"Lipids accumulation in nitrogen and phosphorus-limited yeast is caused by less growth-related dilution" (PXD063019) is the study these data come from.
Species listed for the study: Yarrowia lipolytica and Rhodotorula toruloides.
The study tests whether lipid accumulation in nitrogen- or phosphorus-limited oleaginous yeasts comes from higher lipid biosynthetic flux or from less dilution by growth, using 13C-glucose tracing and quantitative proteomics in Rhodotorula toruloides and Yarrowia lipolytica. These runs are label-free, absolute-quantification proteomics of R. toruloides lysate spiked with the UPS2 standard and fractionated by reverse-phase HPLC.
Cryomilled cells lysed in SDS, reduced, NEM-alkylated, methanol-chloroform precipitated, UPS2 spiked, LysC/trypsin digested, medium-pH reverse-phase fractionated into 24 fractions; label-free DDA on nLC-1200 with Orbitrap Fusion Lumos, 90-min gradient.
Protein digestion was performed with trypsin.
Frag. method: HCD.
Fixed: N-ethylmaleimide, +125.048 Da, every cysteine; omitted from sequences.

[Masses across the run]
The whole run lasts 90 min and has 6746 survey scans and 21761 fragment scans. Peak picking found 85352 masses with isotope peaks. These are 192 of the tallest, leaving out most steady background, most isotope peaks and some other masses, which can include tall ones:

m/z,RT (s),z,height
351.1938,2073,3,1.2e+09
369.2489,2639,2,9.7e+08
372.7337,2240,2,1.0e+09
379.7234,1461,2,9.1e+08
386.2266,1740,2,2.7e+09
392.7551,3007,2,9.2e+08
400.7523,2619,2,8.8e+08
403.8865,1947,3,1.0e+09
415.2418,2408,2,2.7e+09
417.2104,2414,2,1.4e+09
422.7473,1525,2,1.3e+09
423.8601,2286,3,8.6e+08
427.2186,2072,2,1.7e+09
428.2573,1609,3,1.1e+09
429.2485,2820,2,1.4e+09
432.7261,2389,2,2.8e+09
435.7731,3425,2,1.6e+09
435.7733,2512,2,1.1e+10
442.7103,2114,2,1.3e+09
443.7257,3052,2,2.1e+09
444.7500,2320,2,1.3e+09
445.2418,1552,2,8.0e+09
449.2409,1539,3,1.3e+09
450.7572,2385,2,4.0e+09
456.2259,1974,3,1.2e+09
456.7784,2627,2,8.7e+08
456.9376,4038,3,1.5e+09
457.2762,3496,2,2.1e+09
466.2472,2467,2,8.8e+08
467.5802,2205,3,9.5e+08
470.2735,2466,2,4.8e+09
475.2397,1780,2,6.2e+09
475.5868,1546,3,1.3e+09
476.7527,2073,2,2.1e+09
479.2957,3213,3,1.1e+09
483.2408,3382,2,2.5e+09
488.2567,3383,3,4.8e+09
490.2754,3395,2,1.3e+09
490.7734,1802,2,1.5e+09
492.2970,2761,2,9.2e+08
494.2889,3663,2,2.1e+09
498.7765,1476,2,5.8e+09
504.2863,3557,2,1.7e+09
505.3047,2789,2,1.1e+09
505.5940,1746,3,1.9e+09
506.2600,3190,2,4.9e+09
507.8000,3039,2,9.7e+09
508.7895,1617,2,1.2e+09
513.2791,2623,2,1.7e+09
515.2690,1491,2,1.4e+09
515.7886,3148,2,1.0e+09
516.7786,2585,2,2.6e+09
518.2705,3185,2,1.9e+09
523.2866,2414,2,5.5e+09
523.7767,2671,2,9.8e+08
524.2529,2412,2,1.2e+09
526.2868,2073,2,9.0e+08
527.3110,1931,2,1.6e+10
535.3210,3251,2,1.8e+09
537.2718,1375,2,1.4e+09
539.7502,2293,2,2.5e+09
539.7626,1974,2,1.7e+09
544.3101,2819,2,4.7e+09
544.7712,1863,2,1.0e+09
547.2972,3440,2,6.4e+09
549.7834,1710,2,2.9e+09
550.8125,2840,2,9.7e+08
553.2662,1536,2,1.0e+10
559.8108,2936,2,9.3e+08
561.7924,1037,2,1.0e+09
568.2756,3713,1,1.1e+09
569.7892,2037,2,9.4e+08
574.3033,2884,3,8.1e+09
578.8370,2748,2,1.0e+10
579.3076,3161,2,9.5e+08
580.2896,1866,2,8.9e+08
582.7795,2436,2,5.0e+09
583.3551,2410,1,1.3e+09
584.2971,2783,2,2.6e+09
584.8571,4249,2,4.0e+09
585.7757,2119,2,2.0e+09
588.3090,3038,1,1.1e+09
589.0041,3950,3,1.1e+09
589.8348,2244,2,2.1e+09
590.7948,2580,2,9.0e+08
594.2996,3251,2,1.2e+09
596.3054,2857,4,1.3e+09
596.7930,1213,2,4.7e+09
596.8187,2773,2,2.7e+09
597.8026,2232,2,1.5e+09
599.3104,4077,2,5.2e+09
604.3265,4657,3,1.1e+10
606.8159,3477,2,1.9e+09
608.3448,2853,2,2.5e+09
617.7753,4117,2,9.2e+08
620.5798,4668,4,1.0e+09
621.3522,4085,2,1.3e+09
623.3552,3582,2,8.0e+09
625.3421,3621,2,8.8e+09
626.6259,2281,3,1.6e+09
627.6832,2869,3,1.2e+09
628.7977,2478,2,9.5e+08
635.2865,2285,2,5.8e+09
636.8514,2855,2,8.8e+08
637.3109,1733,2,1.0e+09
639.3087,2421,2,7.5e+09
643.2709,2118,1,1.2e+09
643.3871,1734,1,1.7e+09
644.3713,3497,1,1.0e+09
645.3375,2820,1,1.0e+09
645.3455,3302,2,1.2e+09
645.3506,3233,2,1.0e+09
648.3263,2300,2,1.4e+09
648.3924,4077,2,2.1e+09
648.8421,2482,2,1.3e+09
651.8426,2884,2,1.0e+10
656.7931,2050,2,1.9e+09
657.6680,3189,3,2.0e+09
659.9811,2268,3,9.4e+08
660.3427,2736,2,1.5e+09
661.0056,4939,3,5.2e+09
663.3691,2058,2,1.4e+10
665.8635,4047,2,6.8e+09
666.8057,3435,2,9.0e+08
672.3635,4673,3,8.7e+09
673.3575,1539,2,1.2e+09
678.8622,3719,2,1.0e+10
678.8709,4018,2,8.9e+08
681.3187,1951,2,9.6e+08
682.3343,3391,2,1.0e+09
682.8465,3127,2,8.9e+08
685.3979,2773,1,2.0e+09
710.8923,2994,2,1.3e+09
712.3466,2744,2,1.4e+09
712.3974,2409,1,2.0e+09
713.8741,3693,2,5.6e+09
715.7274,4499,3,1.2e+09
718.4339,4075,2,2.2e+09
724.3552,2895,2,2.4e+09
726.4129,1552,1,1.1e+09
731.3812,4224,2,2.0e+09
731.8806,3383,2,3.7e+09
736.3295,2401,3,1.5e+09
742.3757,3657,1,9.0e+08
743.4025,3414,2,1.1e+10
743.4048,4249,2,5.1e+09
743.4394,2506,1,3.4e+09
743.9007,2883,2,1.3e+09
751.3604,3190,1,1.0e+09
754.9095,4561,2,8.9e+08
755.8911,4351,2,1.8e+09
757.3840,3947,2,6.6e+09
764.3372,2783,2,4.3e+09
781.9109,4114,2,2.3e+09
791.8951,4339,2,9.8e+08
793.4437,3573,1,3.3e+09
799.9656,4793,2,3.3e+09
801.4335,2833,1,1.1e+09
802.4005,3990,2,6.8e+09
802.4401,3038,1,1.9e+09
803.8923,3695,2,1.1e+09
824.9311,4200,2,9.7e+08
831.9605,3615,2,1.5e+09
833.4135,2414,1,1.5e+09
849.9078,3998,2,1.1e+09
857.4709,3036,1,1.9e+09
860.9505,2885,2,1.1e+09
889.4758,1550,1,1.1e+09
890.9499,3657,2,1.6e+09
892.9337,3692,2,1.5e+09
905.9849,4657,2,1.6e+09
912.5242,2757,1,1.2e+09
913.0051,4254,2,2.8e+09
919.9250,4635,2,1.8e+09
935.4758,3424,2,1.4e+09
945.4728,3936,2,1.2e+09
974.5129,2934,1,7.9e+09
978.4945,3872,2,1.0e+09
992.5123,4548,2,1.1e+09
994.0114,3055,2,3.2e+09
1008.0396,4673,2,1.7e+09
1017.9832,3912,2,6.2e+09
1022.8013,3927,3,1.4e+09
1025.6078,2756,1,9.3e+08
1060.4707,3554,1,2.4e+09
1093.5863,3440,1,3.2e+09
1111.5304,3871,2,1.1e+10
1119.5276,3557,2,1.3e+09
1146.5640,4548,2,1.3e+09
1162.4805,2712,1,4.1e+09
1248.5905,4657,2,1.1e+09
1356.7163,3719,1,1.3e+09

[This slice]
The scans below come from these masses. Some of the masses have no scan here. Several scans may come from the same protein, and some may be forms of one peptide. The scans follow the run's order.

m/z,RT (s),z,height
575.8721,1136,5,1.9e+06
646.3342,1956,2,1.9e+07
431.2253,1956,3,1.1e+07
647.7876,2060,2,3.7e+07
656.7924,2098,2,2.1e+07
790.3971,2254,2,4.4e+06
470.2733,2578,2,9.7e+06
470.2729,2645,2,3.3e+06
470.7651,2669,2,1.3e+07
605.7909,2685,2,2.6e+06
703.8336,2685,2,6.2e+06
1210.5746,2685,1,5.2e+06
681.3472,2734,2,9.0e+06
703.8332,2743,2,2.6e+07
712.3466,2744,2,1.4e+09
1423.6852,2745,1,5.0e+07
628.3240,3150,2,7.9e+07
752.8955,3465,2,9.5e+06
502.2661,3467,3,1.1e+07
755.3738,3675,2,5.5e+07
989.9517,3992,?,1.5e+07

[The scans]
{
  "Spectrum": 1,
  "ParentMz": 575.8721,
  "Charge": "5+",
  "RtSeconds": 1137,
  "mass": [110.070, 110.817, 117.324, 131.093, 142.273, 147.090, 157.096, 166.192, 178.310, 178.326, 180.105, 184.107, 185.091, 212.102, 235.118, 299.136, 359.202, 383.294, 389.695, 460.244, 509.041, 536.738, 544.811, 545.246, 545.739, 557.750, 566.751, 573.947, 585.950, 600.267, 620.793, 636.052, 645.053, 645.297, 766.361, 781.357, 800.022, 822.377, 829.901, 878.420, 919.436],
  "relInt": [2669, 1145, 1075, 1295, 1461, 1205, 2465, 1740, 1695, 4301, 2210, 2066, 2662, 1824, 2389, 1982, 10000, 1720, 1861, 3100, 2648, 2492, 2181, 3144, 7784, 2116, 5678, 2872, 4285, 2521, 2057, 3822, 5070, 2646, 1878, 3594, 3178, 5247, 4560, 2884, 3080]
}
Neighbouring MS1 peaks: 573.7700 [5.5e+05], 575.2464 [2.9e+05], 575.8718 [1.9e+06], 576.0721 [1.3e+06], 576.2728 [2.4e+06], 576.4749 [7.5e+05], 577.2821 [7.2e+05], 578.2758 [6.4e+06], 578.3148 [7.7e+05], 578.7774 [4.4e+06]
Interpreted peaks:
- 359.202: y3
- 180.105: y3(2+)
- 460.244: y4
- 919.436: y9
- 781.357: y15(2+)
- 829.901: y16(2+)
- 878.420: y17(2+)
- 585.950: y17(3+)
- 185.091: b2
- 299.136: b3
- 600.267: b13-18(2+)
- 157.096: a2
- 110.070: Imm-H
Interpretation: SPNPPSASSSAHPPPSSHPHPTSSSTPSR
ID confidence: strong, 90%
From: Uridine kinase (FGENESH: predicted gene_1.234, A0A0K3C6A2)

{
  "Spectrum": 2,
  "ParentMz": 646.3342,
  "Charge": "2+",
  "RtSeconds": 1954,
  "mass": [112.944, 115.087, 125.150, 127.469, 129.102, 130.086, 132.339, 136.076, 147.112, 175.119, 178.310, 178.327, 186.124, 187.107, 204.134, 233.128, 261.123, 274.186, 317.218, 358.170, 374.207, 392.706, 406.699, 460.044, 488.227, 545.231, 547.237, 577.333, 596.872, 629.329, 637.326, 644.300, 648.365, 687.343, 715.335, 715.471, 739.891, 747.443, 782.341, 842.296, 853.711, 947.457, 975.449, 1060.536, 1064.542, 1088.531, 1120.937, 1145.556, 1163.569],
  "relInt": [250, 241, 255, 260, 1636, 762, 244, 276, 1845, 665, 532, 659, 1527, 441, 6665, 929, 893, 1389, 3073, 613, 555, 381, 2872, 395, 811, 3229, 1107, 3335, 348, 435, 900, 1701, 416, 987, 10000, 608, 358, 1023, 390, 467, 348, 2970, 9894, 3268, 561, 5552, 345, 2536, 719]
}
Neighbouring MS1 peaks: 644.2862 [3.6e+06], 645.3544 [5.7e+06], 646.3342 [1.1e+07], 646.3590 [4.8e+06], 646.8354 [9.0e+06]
Interpreted peaks:
- 147.112: y1
- 204.134: y2
- 317.218: y3
- 577.333: y5
- 648.365: y6
- 747.443: y7
- 545.231: b5
- 644.300: b6
- 715.335: b7
- 358.170: b7(2+)
- 406.699: b8(2+)
- 975.449: b9
- 488.227: b9(2+)
- 1088.531: b10
- 1145.556: b11
- 129.102: y1-18
- 130.086: y1-17
- 186.124: y2-18
- 187.107: y2-17
- 687.343: a7
- 947.457: a9
- 1060.536: a10
- 637.326: p-18(2+)
- 233.128: int PY-28
- 261.123: int PY
- 374.207: int PYI
- 136.076: Imm-Y
Interpretation: ARN[Deamidated]SDVAPYIGK
ID confidence: strong, 95%
From: RHTO0S22e02014g1_1 (RHTO0S_22e02014g, A0A061BGF8)

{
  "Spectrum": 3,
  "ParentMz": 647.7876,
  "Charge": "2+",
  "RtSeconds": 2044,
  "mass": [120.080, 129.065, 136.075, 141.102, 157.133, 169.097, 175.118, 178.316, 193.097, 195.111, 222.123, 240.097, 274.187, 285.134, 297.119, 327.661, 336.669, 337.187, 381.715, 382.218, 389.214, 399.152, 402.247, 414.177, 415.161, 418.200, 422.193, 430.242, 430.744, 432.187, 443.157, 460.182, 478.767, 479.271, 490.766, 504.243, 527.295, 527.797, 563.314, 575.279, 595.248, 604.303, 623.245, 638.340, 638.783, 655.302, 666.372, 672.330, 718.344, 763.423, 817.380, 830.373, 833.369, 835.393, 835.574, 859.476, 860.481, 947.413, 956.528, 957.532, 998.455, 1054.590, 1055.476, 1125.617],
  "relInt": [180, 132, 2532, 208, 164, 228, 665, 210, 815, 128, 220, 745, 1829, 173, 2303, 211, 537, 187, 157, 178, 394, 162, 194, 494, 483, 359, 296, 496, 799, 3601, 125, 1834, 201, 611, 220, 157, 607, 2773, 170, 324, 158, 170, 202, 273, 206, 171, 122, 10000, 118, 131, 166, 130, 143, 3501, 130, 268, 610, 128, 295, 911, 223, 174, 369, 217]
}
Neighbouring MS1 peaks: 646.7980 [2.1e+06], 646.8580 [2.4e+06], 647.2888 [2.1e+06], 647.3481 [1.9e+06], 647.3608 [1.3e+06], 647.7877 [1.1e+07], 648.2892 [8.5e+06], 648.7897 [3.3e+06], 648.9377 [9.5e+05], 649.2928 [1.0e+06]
Interpreted peaks:
- 175.118: y1
- 274.187: y2
- 389.214: y3
- 504.243: y4
- 575.279: y5
- 672.330: y6
- 336.669: y6(2+)
- 835.393: y7
- 418.200: y7(2+)
- 998.455: y8
- 1055.476: y9
- 240.097: b2
- 297.119: b3
- 460.182: b4
- 623.245: b5
- 655.302: y6-17
- 327.661: y6-18(2+)
- 817.380: y7-18
- 443.157: b4-17
- 432.187: a4
- 595.248: a5
- 638.783: p-18(2+)
- 141.102: int PA-28
- 169.097: int PA
- 399.152: int PADD
- 136.075: Imm-Y
Interpretation: [Glu->pyro-Glu]-EQGYYPADDVR
ID confidence: moderate, 75%
Runners-up: anything else (very weak, 25%)
From: RHTO0S22e02014g1_1 (RHTO0S_22e02014g, A0A061BGF8), if the peptide is right

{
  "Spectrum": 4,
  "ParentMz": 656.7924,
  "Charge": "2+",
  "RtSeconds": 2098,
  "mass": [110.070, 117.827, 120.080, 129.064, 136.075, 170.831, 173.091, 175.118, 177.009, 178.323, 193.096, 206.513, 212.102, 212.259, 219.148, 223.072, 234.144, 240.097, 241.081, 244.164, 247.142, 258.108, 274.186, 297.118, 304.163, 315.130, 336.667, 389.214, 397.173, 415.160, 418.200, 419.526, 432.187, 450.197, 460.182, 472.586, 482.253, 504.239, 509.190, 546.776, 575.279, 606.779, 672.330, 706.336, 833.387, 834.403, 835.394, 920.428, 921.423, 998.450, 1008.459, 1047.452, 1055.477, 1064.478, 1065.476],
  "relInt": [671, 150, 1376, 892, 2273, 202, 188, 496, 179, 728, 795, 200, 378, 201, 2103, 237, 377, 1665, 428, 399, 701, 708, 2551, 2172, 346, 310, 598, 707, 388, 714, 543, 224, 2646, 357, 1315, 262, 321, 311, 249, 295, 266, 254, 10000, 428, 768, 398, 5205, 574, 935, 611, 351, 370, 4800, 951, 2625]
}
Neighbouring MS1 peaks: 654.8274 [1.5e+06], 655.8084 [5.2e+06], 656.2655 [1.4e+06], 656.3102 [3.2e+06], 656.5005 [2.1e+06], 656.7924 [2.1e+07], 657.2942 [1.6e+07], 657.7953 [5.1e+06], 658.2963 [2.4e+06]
Interpreted peaks:
- 175.118: y1
- 274.186: y2
- 389.214: y3
- 504.239: y4
- 575.279: y5
- 672.330: y6
- 336.667: y6(2+)
- 835.394: y7
- 418.200: y7(2+)
- 998.450: y8
- 1055.477: y9
- 258.108: b2
- 315.130: b3
- 240.097: b2-18
- 241.081: b2-17
- 297.118: b3-18
- 460.182: b4-18
- 136.075: Imm-Y
Interpretation: EQGYYPADDVR
ID confidence: very strong, 99%
From: RHTO0S22e02014g1_1 (RHTO0S_22e02014g, A0A061BGF8)

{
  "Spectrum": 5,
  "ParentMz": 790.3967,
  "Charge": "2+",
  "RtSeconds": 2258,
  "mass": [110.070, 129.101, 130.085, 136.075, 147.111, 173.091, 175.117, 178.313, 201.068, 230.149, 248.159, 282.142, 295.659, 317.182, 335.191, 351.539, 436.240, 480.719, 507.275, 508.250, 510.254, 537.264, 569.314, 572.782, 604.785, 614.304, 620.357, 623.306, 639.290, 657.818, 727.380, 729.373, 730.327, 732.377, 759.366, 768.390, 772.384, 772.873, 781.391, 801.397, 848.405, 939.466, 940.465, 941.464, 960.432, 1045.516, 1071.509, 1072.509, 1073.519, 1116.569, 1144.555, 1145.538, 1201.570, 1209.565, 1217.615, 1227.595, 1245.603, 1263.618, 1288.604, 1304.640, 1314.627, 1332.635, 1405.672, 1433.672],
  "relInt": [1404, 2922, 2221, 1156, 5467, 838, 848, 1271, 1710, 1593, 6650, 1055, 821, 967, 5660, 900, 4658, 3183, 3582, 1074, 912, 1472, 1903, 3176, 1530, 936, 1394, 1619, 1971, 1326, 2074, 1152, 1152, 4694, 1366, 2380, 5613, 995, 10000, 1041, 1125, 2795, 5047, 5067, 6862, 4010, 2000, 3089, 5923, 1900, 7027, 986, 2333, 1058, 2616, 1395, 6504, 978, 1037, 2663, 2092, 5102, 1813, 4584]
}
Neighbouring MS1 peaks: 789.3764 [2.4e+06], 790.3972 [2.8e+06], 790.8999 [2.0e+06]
Interpreted peaks:
- 147.111: y1
- 248.159: y2
- 335.191: y3
- 436.240: y4
- 507.275: y5
- 620.357: y6
- 848.405: y7
- 569.314: b5
- 732.377: b6
- 960.432: b7
- 480.719: b7(2+)
- 1073.519: b8
- 537.264: b8(2+)
- 1144.555: b9
- 572.782: b9(2+)
- 1245.603: b10
- 623.306: b10(2+)
- 1332.635: b11
- 1433.672: b12
- 129.101: y1-18
- 130.085: y1-17
- 230.149: y2-18
- 317.182: y3-18
- 1405.672: y12-18
- 1227.595: b10-18
- 614.304: b10-18(2+)
- 1314.627: b11-18
- 657.818: b11-18(2+)
- 1045.516: a8
- 1304.640: a11
- 781.391: p-18(2+)
- 173.091: int AT
- 136.075: Imm-Y
Interpretation: RVNQAYCIATSTK
ID confidence: very strong, 99%
From: RHTO0S22e02014g1_1 (RHTO0S_22e02014g, A0A061BGF8)

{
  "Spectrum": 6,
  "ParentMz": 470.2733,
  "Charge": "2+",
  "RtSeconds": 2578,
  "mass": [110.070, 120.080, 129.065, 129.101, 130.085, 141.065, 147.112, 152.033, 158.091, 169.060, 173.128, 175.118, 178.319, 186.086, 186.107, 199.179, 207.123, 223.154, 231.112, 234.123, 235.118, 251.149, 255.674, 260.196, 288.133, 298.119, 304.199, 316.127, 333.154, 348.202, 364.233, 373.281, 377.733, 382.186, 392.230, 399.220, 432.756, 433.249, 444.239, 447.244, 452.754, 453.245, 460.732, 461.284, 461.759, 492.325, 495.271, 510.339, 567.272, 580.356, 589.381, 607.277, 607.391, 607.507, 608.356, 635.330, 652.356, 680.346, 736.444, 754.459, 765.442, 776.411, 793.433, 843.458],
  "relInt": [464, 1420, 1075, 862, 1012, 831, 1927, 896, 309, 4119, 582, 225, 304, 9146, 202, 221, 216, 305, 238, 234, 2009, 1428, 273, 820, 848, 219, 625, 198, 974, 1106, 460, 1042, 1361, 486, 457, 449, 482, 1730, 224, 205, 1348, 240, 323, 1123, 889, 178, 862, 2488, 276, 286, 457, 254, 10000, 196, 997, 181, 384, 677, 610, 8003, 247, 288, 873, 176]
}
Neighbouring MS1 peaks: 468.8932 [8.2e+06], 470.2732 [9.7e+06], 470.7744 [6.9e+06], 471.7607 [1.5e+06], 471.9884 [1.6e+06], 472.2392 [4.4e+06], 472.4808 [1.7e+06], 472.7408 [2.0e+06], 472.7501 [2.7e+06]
Interpreted peaks:
- 147.112: y1
- 260.196: y2
- 373.281: y3
- 510.339: y4
- 255.674: y4(2+)
- 607.391: y5
- 304.199: y5(2+)
- 754.459: y6
- 377.733: y6(2+)
- 186.086: b2
- 333.154: b3
- 567.272: b5
- 680.346: b6
- 793.433: b7
- 129.101: y1-18
- 130.085: y1-17
- 492.325: y4-18
- 433.249: y7-17(2+)
- 169.060: b2-17
- 316.127: b3-17
- 776.411: b7-17
- 158.091: a2
- 652.356: a6
- 765.442: a7
- 461.759: p-17(2+)
- 207.123: int PH-28
- 223.154: int HL-28
- 235.118: int PH
- 251.149: int HL
- 348.202: int PHL
- 364.233: int HLI
- 382.186: int FPH
- 461.284: int PHLI
- 495.271: int FPHL
- 110.070: Imm-H
- 120.080: Imm-F
Interpretation: GQFPHLIK
ID confidence: very strong, 99%
From: RHTO0S22e02014g1_1 (RHTO0S_22e02014g, A0A061BGF8)

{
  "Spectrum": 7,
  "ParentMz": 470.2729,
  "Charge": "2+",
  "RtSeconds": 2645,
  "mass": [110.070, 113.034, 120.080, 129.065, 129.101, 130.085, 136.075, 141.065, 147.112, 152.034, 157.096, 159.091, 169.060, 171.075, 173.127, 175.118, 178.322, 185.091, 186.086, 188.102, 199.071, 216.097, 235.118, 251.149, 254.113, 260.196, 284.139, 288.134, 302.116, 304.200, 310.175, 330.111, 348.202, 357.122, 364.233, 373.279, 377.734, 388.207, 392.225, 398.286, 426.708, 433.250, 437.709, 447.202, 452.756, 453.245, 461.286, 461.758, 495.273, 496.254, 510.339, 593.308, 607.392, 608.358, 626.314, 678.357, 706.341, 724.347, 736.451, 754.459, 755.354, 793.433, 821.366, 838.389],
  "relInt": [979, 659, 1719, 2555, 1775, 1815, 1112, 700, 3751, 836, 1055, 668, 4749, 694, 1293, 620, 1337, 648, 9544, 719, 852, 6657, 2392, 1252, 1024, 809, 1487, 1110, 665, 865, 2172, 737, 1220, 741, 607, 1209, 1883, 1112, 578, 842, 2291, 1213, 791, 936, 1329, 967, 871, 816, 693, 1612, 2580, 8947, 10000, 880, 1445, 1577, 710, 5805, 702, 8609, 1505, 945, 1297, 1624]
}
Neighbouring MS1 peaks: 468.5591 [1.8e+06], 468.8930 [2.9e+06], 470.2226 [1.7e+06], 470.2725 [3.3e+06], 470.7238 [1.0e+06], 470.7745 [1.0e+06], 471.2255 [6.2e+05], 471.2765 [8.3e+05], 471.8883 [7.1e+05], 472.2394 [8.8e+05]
Same precursor as scan 6. Shared peaks include that scan's y1, y2, y3, y4, y5, y5(2+), y6 and y6(2+).
Interpreted peaks:
- 147.112: y1
- 260.196: y2
- 373.279: y3
- 510.339: y4
- 607.392: y5
- 304.200: y5(2+)
- 754.459: y6
- 377.734: y6(2+)
- 186.086: b2
- 284.139: b5(2+)
- 793.433: b7
- 129.101: y1-18
- 130.085: y1-17
- 433.250: y7-17(2+)
- 169.060: b2-17
- 461.758: p-17(2+)
- 235.118: int PH
- 251.149: int HL
- 348.202: int PHL
- 364.233: int HLI
- 461.286: int PHLI
- 495.273: int FPHL
- 110.070: Imm-H
- 120.080: Imm-F
Interpretation: GQFPHLIK
ID confidence: very strong, 99%
From: RHTO0S22e02014g1_1 (RHTO0S_22e02014g, A0A061BGF8)

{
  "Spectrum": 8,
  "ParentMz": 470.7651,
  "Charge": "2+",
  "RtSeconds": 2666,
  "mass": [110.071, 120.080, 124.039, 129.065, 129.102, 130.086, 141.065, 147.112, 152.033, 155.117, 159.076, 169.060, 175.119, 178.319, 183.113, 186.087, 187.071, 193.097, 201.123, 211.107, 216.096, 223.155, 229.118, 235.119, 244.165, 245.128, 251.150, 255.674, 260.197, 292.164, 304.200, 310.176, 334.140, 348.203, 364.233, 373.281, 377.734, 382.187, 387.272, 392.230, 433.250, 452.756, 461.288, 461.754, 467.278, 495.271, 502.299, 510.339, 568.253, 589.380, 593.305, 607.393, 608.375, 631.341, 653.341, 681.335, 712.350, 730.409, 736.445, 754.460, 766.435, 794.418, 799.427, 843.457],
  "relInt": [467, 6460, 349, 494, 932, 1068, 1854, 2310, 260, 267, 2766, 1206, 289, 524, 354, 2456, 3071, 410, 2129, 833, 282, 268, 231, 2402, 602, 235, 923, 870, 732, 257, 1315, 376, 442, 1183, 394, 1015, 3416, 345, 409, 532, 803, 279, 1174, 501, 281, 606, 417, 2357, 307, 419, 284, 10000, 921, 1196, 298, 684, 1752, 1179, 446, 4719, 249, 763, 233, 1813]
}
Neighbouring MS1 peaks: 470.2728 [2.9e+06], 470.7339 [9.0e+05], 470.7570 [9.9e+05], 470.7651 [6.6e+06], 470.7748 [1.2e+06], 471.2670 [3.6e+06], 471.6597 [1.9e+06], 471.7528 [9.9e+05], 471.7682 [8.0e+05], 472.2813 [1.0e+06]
Compared with scan 6, this peptide measures about 0.98 Da heavier. The peaks in common include scan 6's y2, y3, y4, y4(2+), y5, y5(2+), y6 and y6(2+). Shifted by that mass: scan 6's b2 to 187.071, b3 to 334.140, b5 to 568.253, b6 to 681.335, b7 to 794.418.
Interpreted peaks:
- 147.112: y1
- 260.197: y2
- 373.281: y3
- 510.339: y4
- 255.674: y4(2+)
- 607.393: y5
- 304.200: y5(2+)
- 754.460: y6
- 377.734: y6(2+)
- 187.071: b2
- 334.140: b3
- 568.253: b5
- 681.335: b6
- 794.418: b7
- 129.102: y1-18
- 130.086: y1-17
- 169.060: b2-18
- 159.076: a2
- 653.341: a6
- 223.155: int HL-28
- 235.119: int PH
- 245.128: int FP
- 251.150: int HL
- 348.203: int PHL
- 364.233: int HLI
- 382.187: int FPH
- 461.288: int PHLI
- 495.271: int FPHL
- 110.071: Imm-H
- 120.080: Imm-F
Interpretation: GQ[Deamidated]FPHLIK
ID confidence: strong, 95%
From: RHTO0S22e02014g1_1 (RHTO0S_22e02014g, A0A061BGF8)

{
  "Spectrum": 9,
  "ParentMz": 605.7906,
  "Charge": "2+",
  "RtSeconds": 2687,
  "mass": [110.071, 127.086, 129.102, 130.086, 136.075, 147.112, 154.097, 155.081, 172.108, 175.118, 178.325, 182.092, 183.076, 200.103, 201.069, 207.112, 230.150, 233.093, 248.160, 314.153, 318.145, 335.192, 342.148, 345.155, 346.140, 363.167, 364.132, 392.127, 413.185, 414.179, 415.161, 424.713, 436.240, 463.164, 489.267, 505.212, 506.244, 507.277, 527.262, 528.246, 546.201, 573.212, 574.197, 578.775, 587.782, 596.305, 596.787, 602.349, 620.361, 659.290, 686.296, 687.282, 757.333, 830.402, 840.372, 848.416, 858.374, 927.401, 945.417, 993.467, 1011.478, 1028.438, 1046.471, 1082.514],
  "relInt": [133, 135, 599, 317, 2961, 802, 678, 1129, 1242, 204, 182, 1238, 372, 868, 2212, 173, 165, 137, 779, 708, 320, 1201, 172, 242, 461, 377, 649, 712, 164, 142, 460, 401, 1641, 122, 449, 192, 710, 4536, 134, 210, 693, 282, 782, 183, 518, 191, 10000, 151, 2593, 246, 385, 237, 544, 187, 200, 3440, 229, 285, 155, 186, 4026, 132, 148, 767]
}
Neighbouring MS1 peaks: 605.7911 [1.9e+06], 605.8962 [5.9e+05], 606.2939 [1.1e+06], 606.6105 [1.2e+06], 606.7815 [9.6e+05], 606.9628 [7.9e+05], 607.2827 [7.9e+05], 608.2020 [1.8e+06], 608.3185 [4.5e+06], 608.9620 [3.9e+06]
Compared with scan 5, this peptide measures about 369.21 Da lighter. Recurring here: scan 5's y1, y2, y3, y4, y5, y6 and y7. Moved by the same mass: that scan's b5 to 200.103 (b2 here), b6 to 363.167 (b3 here).
Interpreted peaks:
- 147.112: y1
- 248.160: y2
- 335.192: y3
- 436.240: y4
- 507.277: y5
- 620.361: y6
- 848.416: y7
- 424.713: y7(2+)
- 1011.478: y8
- 506.244: y8(2+)
- 1082.514: y9
- 200.103: b2
- 363.167: b3
- 129.102: y1-18
- 130.086: y1-17
- 230.150: y2-18
- 489.267: y5-18
- 602.349: y6-18
- 830.402: y7-18
- 993.467: y8-18
- 182.092: b2-18
- 183.076: b2-17
- 345.155: b3-18
- 346.140: b3-17
- 573.212: b4-18
- 574.197: b4-17
- 686.296: b5-18
- 687.282: b5-17
- 757.333: b6-18
- 858.374: b7-18
- 945.417: b8-18
- 172.108: a2
- 596.787: p-18(2+)
- 314.153: int CI-28
- 342.148: int CI
- 364.132: int YC-28
- 392.127: int YC
- 413.185: int CIA
- 463.164: int AYC
- 505.212: int YCI
- 136.075: Imm-Y
Interpretation: QAYCIATSTK
ID confidence: very strong, 99%
From: RHTO0S22e02014g1_1 (RHTO0S_22e02014g, A0A061BGF8)

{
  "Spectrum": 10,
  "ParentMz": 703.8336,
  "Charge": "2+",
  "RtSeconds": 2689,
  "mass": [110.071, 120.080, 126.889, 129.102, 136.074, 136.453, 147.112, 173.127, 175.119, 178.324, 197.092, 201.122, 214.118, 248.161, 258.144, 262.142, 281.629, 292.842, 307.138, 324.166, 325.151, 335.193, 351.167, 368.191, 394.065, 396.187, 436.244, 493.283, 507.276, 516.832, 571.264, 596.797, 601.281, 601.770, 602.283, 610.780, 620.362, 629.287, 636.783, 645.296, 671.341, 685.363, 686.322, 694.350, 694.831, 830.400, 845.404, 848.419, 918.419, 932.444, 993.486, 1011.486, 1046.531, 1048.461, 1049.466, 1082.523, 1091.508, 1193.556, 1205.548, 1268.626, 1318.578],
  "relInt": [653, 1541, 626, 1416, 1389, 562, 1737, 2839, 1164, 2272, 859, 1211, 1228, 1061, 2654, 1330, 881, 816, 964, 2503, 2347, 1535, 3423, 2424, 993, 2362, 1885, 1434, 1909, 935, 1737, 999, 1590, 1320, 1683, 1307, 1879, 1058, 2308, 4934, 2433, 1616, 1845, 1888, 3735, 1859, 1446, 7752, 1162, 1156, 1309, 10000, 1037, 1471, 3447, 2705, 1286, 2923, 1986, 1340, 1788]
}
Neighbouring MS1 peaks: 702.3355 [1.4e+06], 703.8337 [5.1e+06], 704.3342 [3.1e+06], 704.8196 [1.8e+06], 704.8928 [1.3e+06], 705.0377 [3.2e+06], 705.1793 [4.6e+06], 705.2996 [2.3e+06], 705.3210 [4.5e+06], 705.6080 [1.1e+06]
Relative to scan 5, the neutral mass is about 173.13 Da lighter. Recurring here: that scan's y1, y2, y3, y4, y5, y6 and y7. Moved by the same mass: scan 5's b5 to 396.187 (b4 here).
Interpreted peaks:
- 147.112: y1
- 248.161: y2
- 335.193: y3
- 436.244: y4
- 507.276: y5
- 620.362: y6
- 848.419: y7
- 1011.486: y8
- 1082.523: y9
- 1193.556: y10
- 214.118: b2
- 325.151: b3
- 396.187: b4
- 129.102: y1-18
- 830.400: y7-18
- 993.486: y8-18
- 645.296: y11-18(2+)
- 197.092: b2-17
- 307.138: b3-18
- 368.191: a4
- 694.831: p-18(2+)
- 136.074: Imm-Y
Interpretation: VNQ[Ammonia-loss]AYCIATSTK
ID confidence: moderate, 70%
Runners-up: VN[Ammonia-loss]QAYCIATSTK (very weak, 5%); anything else (very weak, 25%)
From: RHTO0S22e02014g1_1 (RHTO0S_22e02014g, A0A061BGF8), if the peptide is right

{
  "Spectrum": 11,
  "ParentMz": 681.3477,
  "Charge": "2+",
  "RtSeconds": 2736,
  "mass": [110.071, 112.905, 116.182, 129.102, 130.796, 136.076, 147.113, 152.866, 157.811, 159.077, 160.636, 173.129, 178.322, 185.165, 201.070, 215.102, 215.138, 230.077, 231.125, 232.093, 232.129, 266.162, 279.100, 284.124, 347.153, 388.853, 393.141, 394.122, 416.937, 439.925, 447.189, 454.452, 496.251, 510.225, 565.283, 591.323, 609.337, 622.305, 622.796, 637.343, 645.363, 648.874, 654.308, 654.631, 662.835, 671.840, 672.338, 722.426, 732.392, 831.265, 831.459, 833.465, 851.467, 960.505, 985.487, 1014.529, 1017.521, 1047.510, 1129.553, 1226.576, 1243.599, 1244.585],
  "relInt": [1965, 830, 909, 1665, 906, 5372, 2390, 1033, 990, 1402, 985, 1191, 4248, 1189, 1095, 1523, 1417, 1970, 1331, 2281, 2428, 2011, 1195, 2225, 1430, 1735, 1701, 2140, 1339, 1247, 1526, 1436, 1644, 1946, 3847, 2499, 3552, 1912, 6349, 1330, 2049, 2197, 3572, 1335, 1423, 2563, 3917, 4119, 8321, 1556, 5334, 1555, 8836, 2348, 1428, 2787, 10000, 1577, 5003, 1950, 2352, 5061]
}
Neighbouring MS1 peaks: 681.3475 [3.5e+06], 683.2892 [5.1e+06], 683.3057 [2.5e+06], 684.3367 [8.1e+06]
Interpreted peaks:
- 147.113: y1
- 645.363: y7
- 732.392: y8
- 831.459: y9
- 960.505: y10
- 1017.521: y11
- 232.093: b3
- 129.102: y1-18
- 672.338: p-18(2+)
Interpretation: SGSLGEVSDAAAAVK
ID confidence: very strong, 99%
From: assimilatory sulfite reductase (NADPH) (FGENESH: predicted gene_1.333, A0A0K3C730)
Another precursor seems to contribute: KHETILEYDNV (2+), giving y2 232.129, b2 266.162, b4 496.251, b5 609.337, b6 722.426, b7 851.467, b8 1014.529, b9 1129.553, b10 1243.599

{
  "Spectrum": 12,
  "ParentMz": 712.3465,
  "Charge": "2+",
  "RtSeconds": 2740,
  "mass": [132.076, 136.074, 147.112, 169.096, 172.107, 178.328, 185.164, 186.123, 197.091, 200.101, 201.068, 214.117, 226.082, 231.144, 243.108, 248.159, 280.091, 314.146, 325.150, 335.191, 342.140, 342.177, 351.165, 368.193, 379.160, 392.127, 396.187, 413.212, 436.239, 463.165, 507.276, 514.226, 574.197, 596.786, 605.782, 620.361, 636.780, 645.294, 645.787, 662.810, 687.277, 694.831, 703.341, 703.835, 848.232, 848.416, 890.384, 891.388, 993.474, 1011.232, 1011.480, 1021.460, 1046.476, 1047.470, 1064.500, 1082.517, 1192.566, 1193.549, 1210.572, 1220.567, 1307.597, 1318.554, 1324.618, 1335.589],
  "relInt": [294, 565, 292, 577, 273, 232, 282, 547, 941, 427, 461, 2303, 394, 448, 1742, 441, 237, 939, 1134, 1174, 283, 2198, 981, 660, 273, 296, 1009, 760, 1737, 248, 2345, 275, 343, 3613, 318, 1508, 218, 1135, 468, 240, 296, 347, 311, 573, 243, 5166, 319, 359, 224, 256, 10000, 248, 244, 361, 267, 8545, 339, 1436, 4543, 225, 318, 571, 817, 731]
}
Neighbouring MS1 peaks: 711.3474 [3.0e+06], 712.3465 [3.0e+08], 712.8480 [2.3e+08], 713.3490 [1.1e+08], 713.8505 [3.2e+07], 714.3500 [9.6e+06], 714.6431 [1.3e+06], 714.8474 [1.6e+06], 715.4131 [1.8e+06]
Relative to scan 5, this peptide measures about 156.10 Da lighter. Shared peaks include scan 5's y1, y2, y3, y4, y5, y6 and y7. Shifted by that mass: that scan's b5 to 413.212 (b4 here).
Interpreted peaks:
- 147.112: y1
- 248.159: y2
- 335.191: y3
- 436.239: y4
- 507.276: y5
- 620.361: y6
- 848.416: y7
- 1011.480: y8
- 1082.517: y9
- 1210.572: y10
- 1324.618: y11
- 662.810: y11(2+)
- 214.117: b2
- 342.177: b3
- 413.212: b4
- 993.474: y8-18
- 1064.500: y9-18
- 1192.566: y10-18
- 1193.549: y10-17
- 596.786: y10-18(2+)
- 1307.597: y11-17
- 197.091: b2-17
- 325.150: b3-17
- 396.187: b4-17
- 186.123: a2
- 703.341: p-18(2+)
- 703.835: p-17(2+)
- 172.107: int QA-28
- 200.101: int QA
- 243.108: int NQ
- 314.146: int NQA
- 392.127: int YC
- 463.165: int AYC
- 136.074: Imm-Y
Interpretation: VNQAYCIATSTK
ID confidence: very strong, 99%
From: RHTO0S22e02014g1_1 (RHTO0S_22e02014g, A0A061BGF8)

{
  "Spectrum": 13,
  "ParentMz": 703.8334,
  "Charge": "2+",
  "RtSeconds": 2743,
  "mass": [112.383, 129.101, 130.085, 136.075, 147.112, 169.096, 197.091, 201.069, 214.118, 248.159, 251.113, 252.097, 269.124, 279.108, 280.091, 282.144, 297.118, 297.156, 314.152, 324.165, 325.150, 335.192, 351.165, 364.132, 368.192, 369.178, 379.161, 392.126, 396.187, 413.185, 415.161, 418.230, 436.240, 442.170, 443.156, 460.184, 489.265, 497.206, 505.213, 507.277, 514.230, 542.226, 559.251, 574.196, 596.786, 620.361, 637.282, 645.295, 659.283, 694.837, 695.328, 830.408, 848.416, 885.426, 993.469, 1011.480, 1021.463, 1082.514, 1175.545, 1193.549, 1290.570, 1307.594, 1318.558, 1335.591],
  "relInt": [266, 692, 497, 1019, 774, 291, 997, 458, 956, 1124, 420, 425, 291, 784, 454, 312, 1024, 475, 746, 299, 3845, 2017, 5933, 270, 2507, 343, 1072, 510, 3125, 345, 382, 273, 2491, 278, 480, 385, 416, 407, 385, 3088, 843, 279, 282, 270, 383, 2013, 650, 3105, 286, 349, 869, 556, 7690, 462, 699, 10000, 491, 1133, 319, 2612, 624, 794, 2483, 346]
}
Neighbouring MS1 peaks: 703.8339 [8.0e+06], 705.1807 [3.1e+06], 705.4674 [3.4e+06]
Against scan 12, the neutral mass is about 17.03 Da lighter. Recurring here: that scan's y2, y3, y4, y5, y6, y7, y8 and y9. Shifted by that mass: that scan's b3 to 325.150, b4 to 396.187, y10 to 1193.549, y11 to 1307.594.
Interpreted peaks:
- 147.112: y1
- 248.159: y2
- 335.192: y3
- 436.240: y4
- 507.277: y5
- 620.361: y6
- 848.416: y7
- 1011.480: y8
- 1082.514: y9
- 1193.549: y10
- 1307.594: y11
- 214.118: b2
- 325.150: b3
- 396.187: b4
- 559.251: b5
- 129.101: y1-18
- 130.085: y1-17
- 418.230: y4-18
- 489.265: y5-18
- 830.408: y7-18
- 993.469: y8-18
- 1175.545: y10-18
- 1290.570: y11-17
- 645.295: y11-18(2+)
- 197.091: b2-17
- 379.161: b4-17
- 542.226: b5-17
- 297.156: a3
- 368.192: a4
- 297.118: int NQ[Ammonia-loss]A
- 364.132: int YC-28
- 392.126: int YC
- 413.185: int CIA
- 460.184: int NQ[Ammonia-loss]AY
- 505.213: int YCI
- 514.230: int CIAT
- 574.196: int Q[Ammonia-loss]AYC
- 136.075: Imm-Y
Interpretation: VNQ[Ammonia-loss]AYCIATSTK
ID confidence: moderate, 75%
Runners-up: anything else (very weak, 25%)
From: RHTO0S22e02014g1_1 (RHTO0S_22e02014g, A0A061BGF8), if the peptide is right

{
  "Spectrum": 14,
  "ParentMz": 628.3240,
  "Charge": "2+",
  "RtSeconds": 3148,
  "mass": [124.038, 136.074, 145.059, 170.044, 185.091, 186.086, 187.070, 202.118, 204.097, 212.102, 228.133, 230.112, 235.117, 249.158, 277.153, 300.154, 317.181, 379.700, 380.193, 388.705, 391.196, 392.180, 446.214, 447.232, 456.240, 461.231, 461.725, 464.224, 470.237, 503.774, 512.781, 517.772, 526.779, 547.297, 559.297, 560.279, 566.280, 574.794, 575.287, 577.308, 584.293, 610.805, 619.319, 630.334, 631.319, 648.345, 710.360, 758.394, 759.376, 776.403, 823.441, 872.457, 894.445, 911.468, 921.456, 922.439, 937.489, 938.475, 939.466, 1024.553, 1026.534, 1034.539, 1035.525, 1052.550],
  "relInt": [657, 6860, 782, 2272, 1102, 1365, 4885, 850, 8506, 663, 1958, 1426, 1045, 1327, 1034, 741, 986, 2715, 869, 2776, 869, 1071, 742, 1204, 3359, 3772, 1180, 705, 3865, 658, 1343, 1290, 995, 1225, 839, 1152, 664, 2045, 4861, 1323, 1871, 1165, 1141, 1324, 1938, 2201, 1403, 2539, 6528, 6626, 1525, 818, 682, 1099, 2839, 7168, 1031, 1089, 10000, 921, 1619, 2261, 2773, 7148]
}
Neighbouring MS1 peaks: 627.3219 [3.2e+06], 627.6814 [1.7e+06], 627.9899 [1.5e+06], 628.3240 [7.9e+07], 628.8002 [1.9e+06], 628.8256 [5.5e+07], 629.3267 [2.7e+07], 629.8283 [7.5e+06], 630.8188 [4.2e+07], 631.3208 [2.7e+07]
Interpreted peaks:
- 204.097: y2
- 317.181: y3
- 1026.534: y9
- 230.112: b2
- 464.224: b4
- 577.308: b5
- 648.345: b6
- 776.403: b7
- 388.705: b7(2+)
- 939.466: b8
- 470.237: b8(2+)
- 1052.550: b9
- 526.779: b9(2+)
- 186.086: y2-18
- 187.070: y2-17
- 300.154: y3-17
- 212.102: b2-18
- 446.214: b4-18
- 559.297: b5-18
- 560.279: b5-17
- 630.334: b6-18
- 631.319: b6-17
- 758.394: b7-18
- 759.376: b7-17
- 379.700: b7-18(2+)
- 380.193: b7-17(2+)
- 921.456: b8-18
- 922.439: b8-17
- 461.231: b8-18(2+)
- 461.725: b8-17(2+)
- 1034.539: b9-18
- 1035.525: b9-17
- 517.772: b9-18(2+)
- 574.794: b10-18(2+)
- 575.287: b10-17(2+)
- 202.118: a2
- 911.468: a8
- 1024.553: a9
- 619.319: p-18(2+)
- 228.133: int LN
- 235.117: int PH
- 249.158: int YL-28
- 277.153: int YL
- 391.196: int YLN
- 547.297: int PHLAQ
- 710.360: int PHLAQY
- 136.074: Imm-Y
Interpretation: QTPHLAQYLNA
ID confidence: very strong, 99%
From: RHTO0S22e02014g1_1 (RHTO0S_22e02014g, A0A061BGF8)

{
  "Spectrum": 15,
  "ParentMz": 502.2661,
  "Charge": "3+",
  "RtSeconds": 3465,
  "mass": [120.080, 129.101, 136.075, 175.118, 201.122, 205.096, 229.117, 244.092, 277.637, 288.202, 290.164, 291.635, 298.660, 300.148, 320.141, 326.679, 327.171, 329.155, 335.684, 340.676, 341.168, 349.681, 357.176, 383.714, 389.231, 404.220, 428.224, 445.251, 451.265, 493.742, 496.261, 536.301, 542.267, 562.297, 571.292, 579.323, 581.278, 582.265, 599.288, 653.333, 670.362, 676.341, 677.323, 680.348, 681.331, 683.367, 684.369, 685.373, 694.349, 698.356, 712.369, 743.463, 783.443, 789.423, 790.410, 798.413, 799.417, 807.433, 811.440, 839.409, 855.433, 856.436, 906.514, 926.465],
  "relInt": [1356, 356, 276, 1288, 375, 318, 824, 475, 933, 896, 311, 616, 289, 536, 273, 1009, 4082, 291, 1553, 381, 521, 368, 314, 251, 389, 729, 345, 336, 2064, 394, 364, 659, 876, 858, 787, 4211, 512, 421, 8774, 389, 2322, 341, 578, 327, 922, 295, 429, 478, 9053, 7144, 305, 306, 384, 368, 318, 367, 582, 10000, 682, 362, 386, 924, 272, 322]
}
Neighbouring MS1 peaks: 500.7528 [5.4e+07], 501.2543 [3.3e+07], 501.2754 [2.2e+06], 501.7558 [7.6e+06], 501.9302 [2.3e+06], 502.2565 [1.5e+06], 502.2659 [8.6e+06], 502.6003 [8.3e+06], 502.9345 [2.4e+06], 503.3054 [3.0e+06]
Interpreted peaks:
- 175.118: y1
- 288.202: y2
- 451.265: y3
- 579.323: y4
- 290.164: y4(2+)
- 694.349: y5
- 807.433: y6
- 404.220: y6(2+)
- 329.155: b3
- 428.224: b4
- 542.267: b5
- 599.288: b6
- 300.148: b6(2+)
- 698.356: b7
- 349.681: b7(2+)
- 811.440: b8
- 926.465: b9
- 562.297: y4-17
- 676.341: y5-18
- 677.323: y5-17
- 789.423: y6-18
- 790.410: y6-17
- 581.278: b6-18
- 582.265: b6-17
- 291.635: b6-17(2+)
- 680.348: b7-18
- 681.331: b7-17
- 340.676: b7-18(2+)
- 341.168: b7-17(2+)
- 571.292: a6
- 670.362: a7
- 783.443: a8
- 496.261: p-18(3+)
- 201.122: int LD-28
- 229.117: int LD
- 244.092: int DQ
- 357.176: int LDQ
- 136.075: Imm-Y
Interpretation: GRDVNGVLDQYLR
ID confidence: very strong, 99%
From: Uridine kinase (FGENESH: predicted gene_1.234, A0A0K3C6A2)

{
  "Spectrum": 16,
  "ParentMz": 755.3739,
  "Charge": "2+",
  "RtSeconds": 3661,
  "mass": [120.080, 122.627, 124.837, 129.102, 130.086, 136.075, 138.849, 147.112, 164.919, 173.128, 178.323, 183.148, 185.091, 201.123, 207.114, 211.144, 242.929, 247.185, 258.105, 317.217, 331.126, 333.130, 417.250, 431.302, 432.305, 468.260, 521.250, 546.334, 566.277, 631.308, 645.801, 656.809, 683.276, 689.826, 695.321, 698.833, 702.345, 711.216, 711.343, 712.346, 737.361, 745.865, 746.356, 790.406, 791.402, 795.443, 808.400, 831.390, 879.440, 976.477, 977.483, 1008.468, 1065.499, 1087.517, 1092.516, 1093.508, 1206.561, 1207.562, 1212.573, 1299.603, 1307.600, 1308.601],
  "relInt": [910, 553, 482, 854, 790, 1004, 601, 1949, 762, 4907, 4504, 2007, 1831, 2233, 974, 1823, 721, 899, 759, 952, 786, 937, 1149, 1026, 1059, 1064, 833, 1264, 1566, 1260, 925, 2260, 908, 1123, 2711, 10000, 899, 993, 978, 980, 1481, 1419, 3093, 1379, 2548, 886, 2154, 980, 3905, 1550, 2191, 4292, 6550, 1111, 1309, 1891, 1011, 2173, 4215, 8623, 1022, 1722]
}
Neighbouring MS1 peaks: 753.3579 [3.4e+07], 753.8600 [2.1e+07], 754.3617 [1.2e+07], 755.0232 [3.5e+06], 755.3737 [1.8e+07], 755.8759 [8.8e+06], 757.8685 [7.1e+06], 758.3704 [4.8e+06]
Interpreted peaks:
- 147.112: y1
- 566.277: y6
- 695.321: y7
- 808.400: y8
- 879.440: y9
- 1065.499: y11
- 1212.573: y12
- 1299.603: y13
- 698.833: y14(2+)
- 211.144: b2
- 631.308: b6
- 702.345: b7
- 129.102: y1-18
- 130.086: y1-17
- 689.826: y14-18(2+)
- 183.148: a2
- 185.091: int PS
- 258.105: int GEA
- 120.080: Imm-F
Interpretation: LPSFGEALESTSGSK
ID confidence: very strong, 99%
From: assimilatory sulfite reductase (NADPH) (FGENESH: predicted gene_1.333, A0A0K3C730)

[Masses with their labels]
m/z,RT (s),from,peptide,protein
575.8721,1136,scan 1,SPNPPSASSSAHPPPSSHPHPTSSSTPSR,Uridine kinase (A0A0K3C6A2)
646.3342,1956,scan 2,ARN[Deamidated]SDVAPYIGK,RHTO0S22e02014g1_1 (A0A061BGF8)
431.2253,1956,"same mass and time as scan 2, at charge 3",ARN[Deamidated]SDVAPYIGK,RHTO0S22e02014g1_1 (A0A061BGF8)
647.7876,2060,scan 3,[Glu->pyro-Glu]-EQGYYPADDVR (uncertain),"RHTO0S22e02014g1_1 (A0A061BGF8), if the peptide is right"
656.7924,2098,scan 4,EQGYYPADDVR,RHTO0S22e02014g1_1 (A0A061BGF8)
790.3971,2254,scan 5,RVNQAYCIATSTK,RHTO0S22e02014g1_1 (A0A061BGF8)
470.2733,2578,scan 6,GQFPHLIK,RHTO0S22e02014g1_1 (A0A061BGF8)
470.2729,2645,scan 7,GQFPHLIK,RHTO0S22e02014g1_1 (A0A061BGF8)
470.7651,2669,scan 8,GQ[Deamidated]FPHLIK,RHTO0S22e02014g1_1 (A0A061BGF8)
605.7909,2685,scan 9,QAYCIATSTK,RHTO0S22e02014g1_1 (A0A061BGF8)
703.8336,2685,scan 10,VNQ[Ammonia-loss]AYCIATSTK (uncertain),"RHTO0S22e02014g1_1 (A0A061BGF8), if the peptide is right"
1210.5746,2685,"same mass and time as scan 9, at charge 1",QAYCIATSTK,RHTO0S22e02014g1_1 (A0A061BGF8)
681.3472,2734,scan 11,SGSLGEVSDAAAAVK,assimilatory sulfite reductase (NADPH) (A0A0K3C730)
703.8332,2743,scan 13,VNQ[Ammonia-loss]AYCIATSTK (uncertain),"RHTO0S22e02014g1_1 (A0A061BGF8), if the peptide is right"
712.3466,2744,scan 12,VNQAYCIATSTK,RHTO0S22e02014g1_1 (A0A061BGF8)
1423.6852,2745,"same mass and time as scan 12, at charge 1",VNQAYCIATSTK,RHTO0S22e02014g1_1 (A0A061BGF8)
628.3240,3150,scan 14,QTPHLAQYLNA,RHTO0S22e02014g1_1 (A0A061BGF8)
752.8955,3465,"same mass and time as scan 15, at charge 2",GRDVNGVLDQYLR,Uridine kinase (A0A0K3C6A2)
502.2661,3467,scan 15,GRDVNGVLDQYLR,Uridine kinase (A0A0K3C6A2)
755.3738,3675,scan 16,LPSFGEALESTSGSK,assimilatory sulfite reductase (NADPH) (A0A0K3C730)
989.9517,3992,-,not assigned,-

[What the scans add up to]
- Scans 1 and 15: 2 peptides of Uridine kinase (FGENESH: predicted gene_1.234, A0A0K3C6A2). These scans cover residues 4-32 and 206-218 of its 551 residues.
- Scans 2, 4, 5, 6, 7, 8, 9, 12 and 14: 7 peptides of RHTO0S22e02014g1_1 (RHTO0S_22e02014g, A0A061BGF8). These scans cover residues 2-13, 44-54, 116-128, 191-201 and 208-215 of its 216 residues. Scans 3, 10 and 13 may belong here too.
- Scans 11 and 16: 2 peptides of assimilatory sulfite reductase (NADPH) (FGENESH: predicted gene_1.333, A0A0K3C730). These scans cover residues 479-493 and 805-819 of its 1573 residues.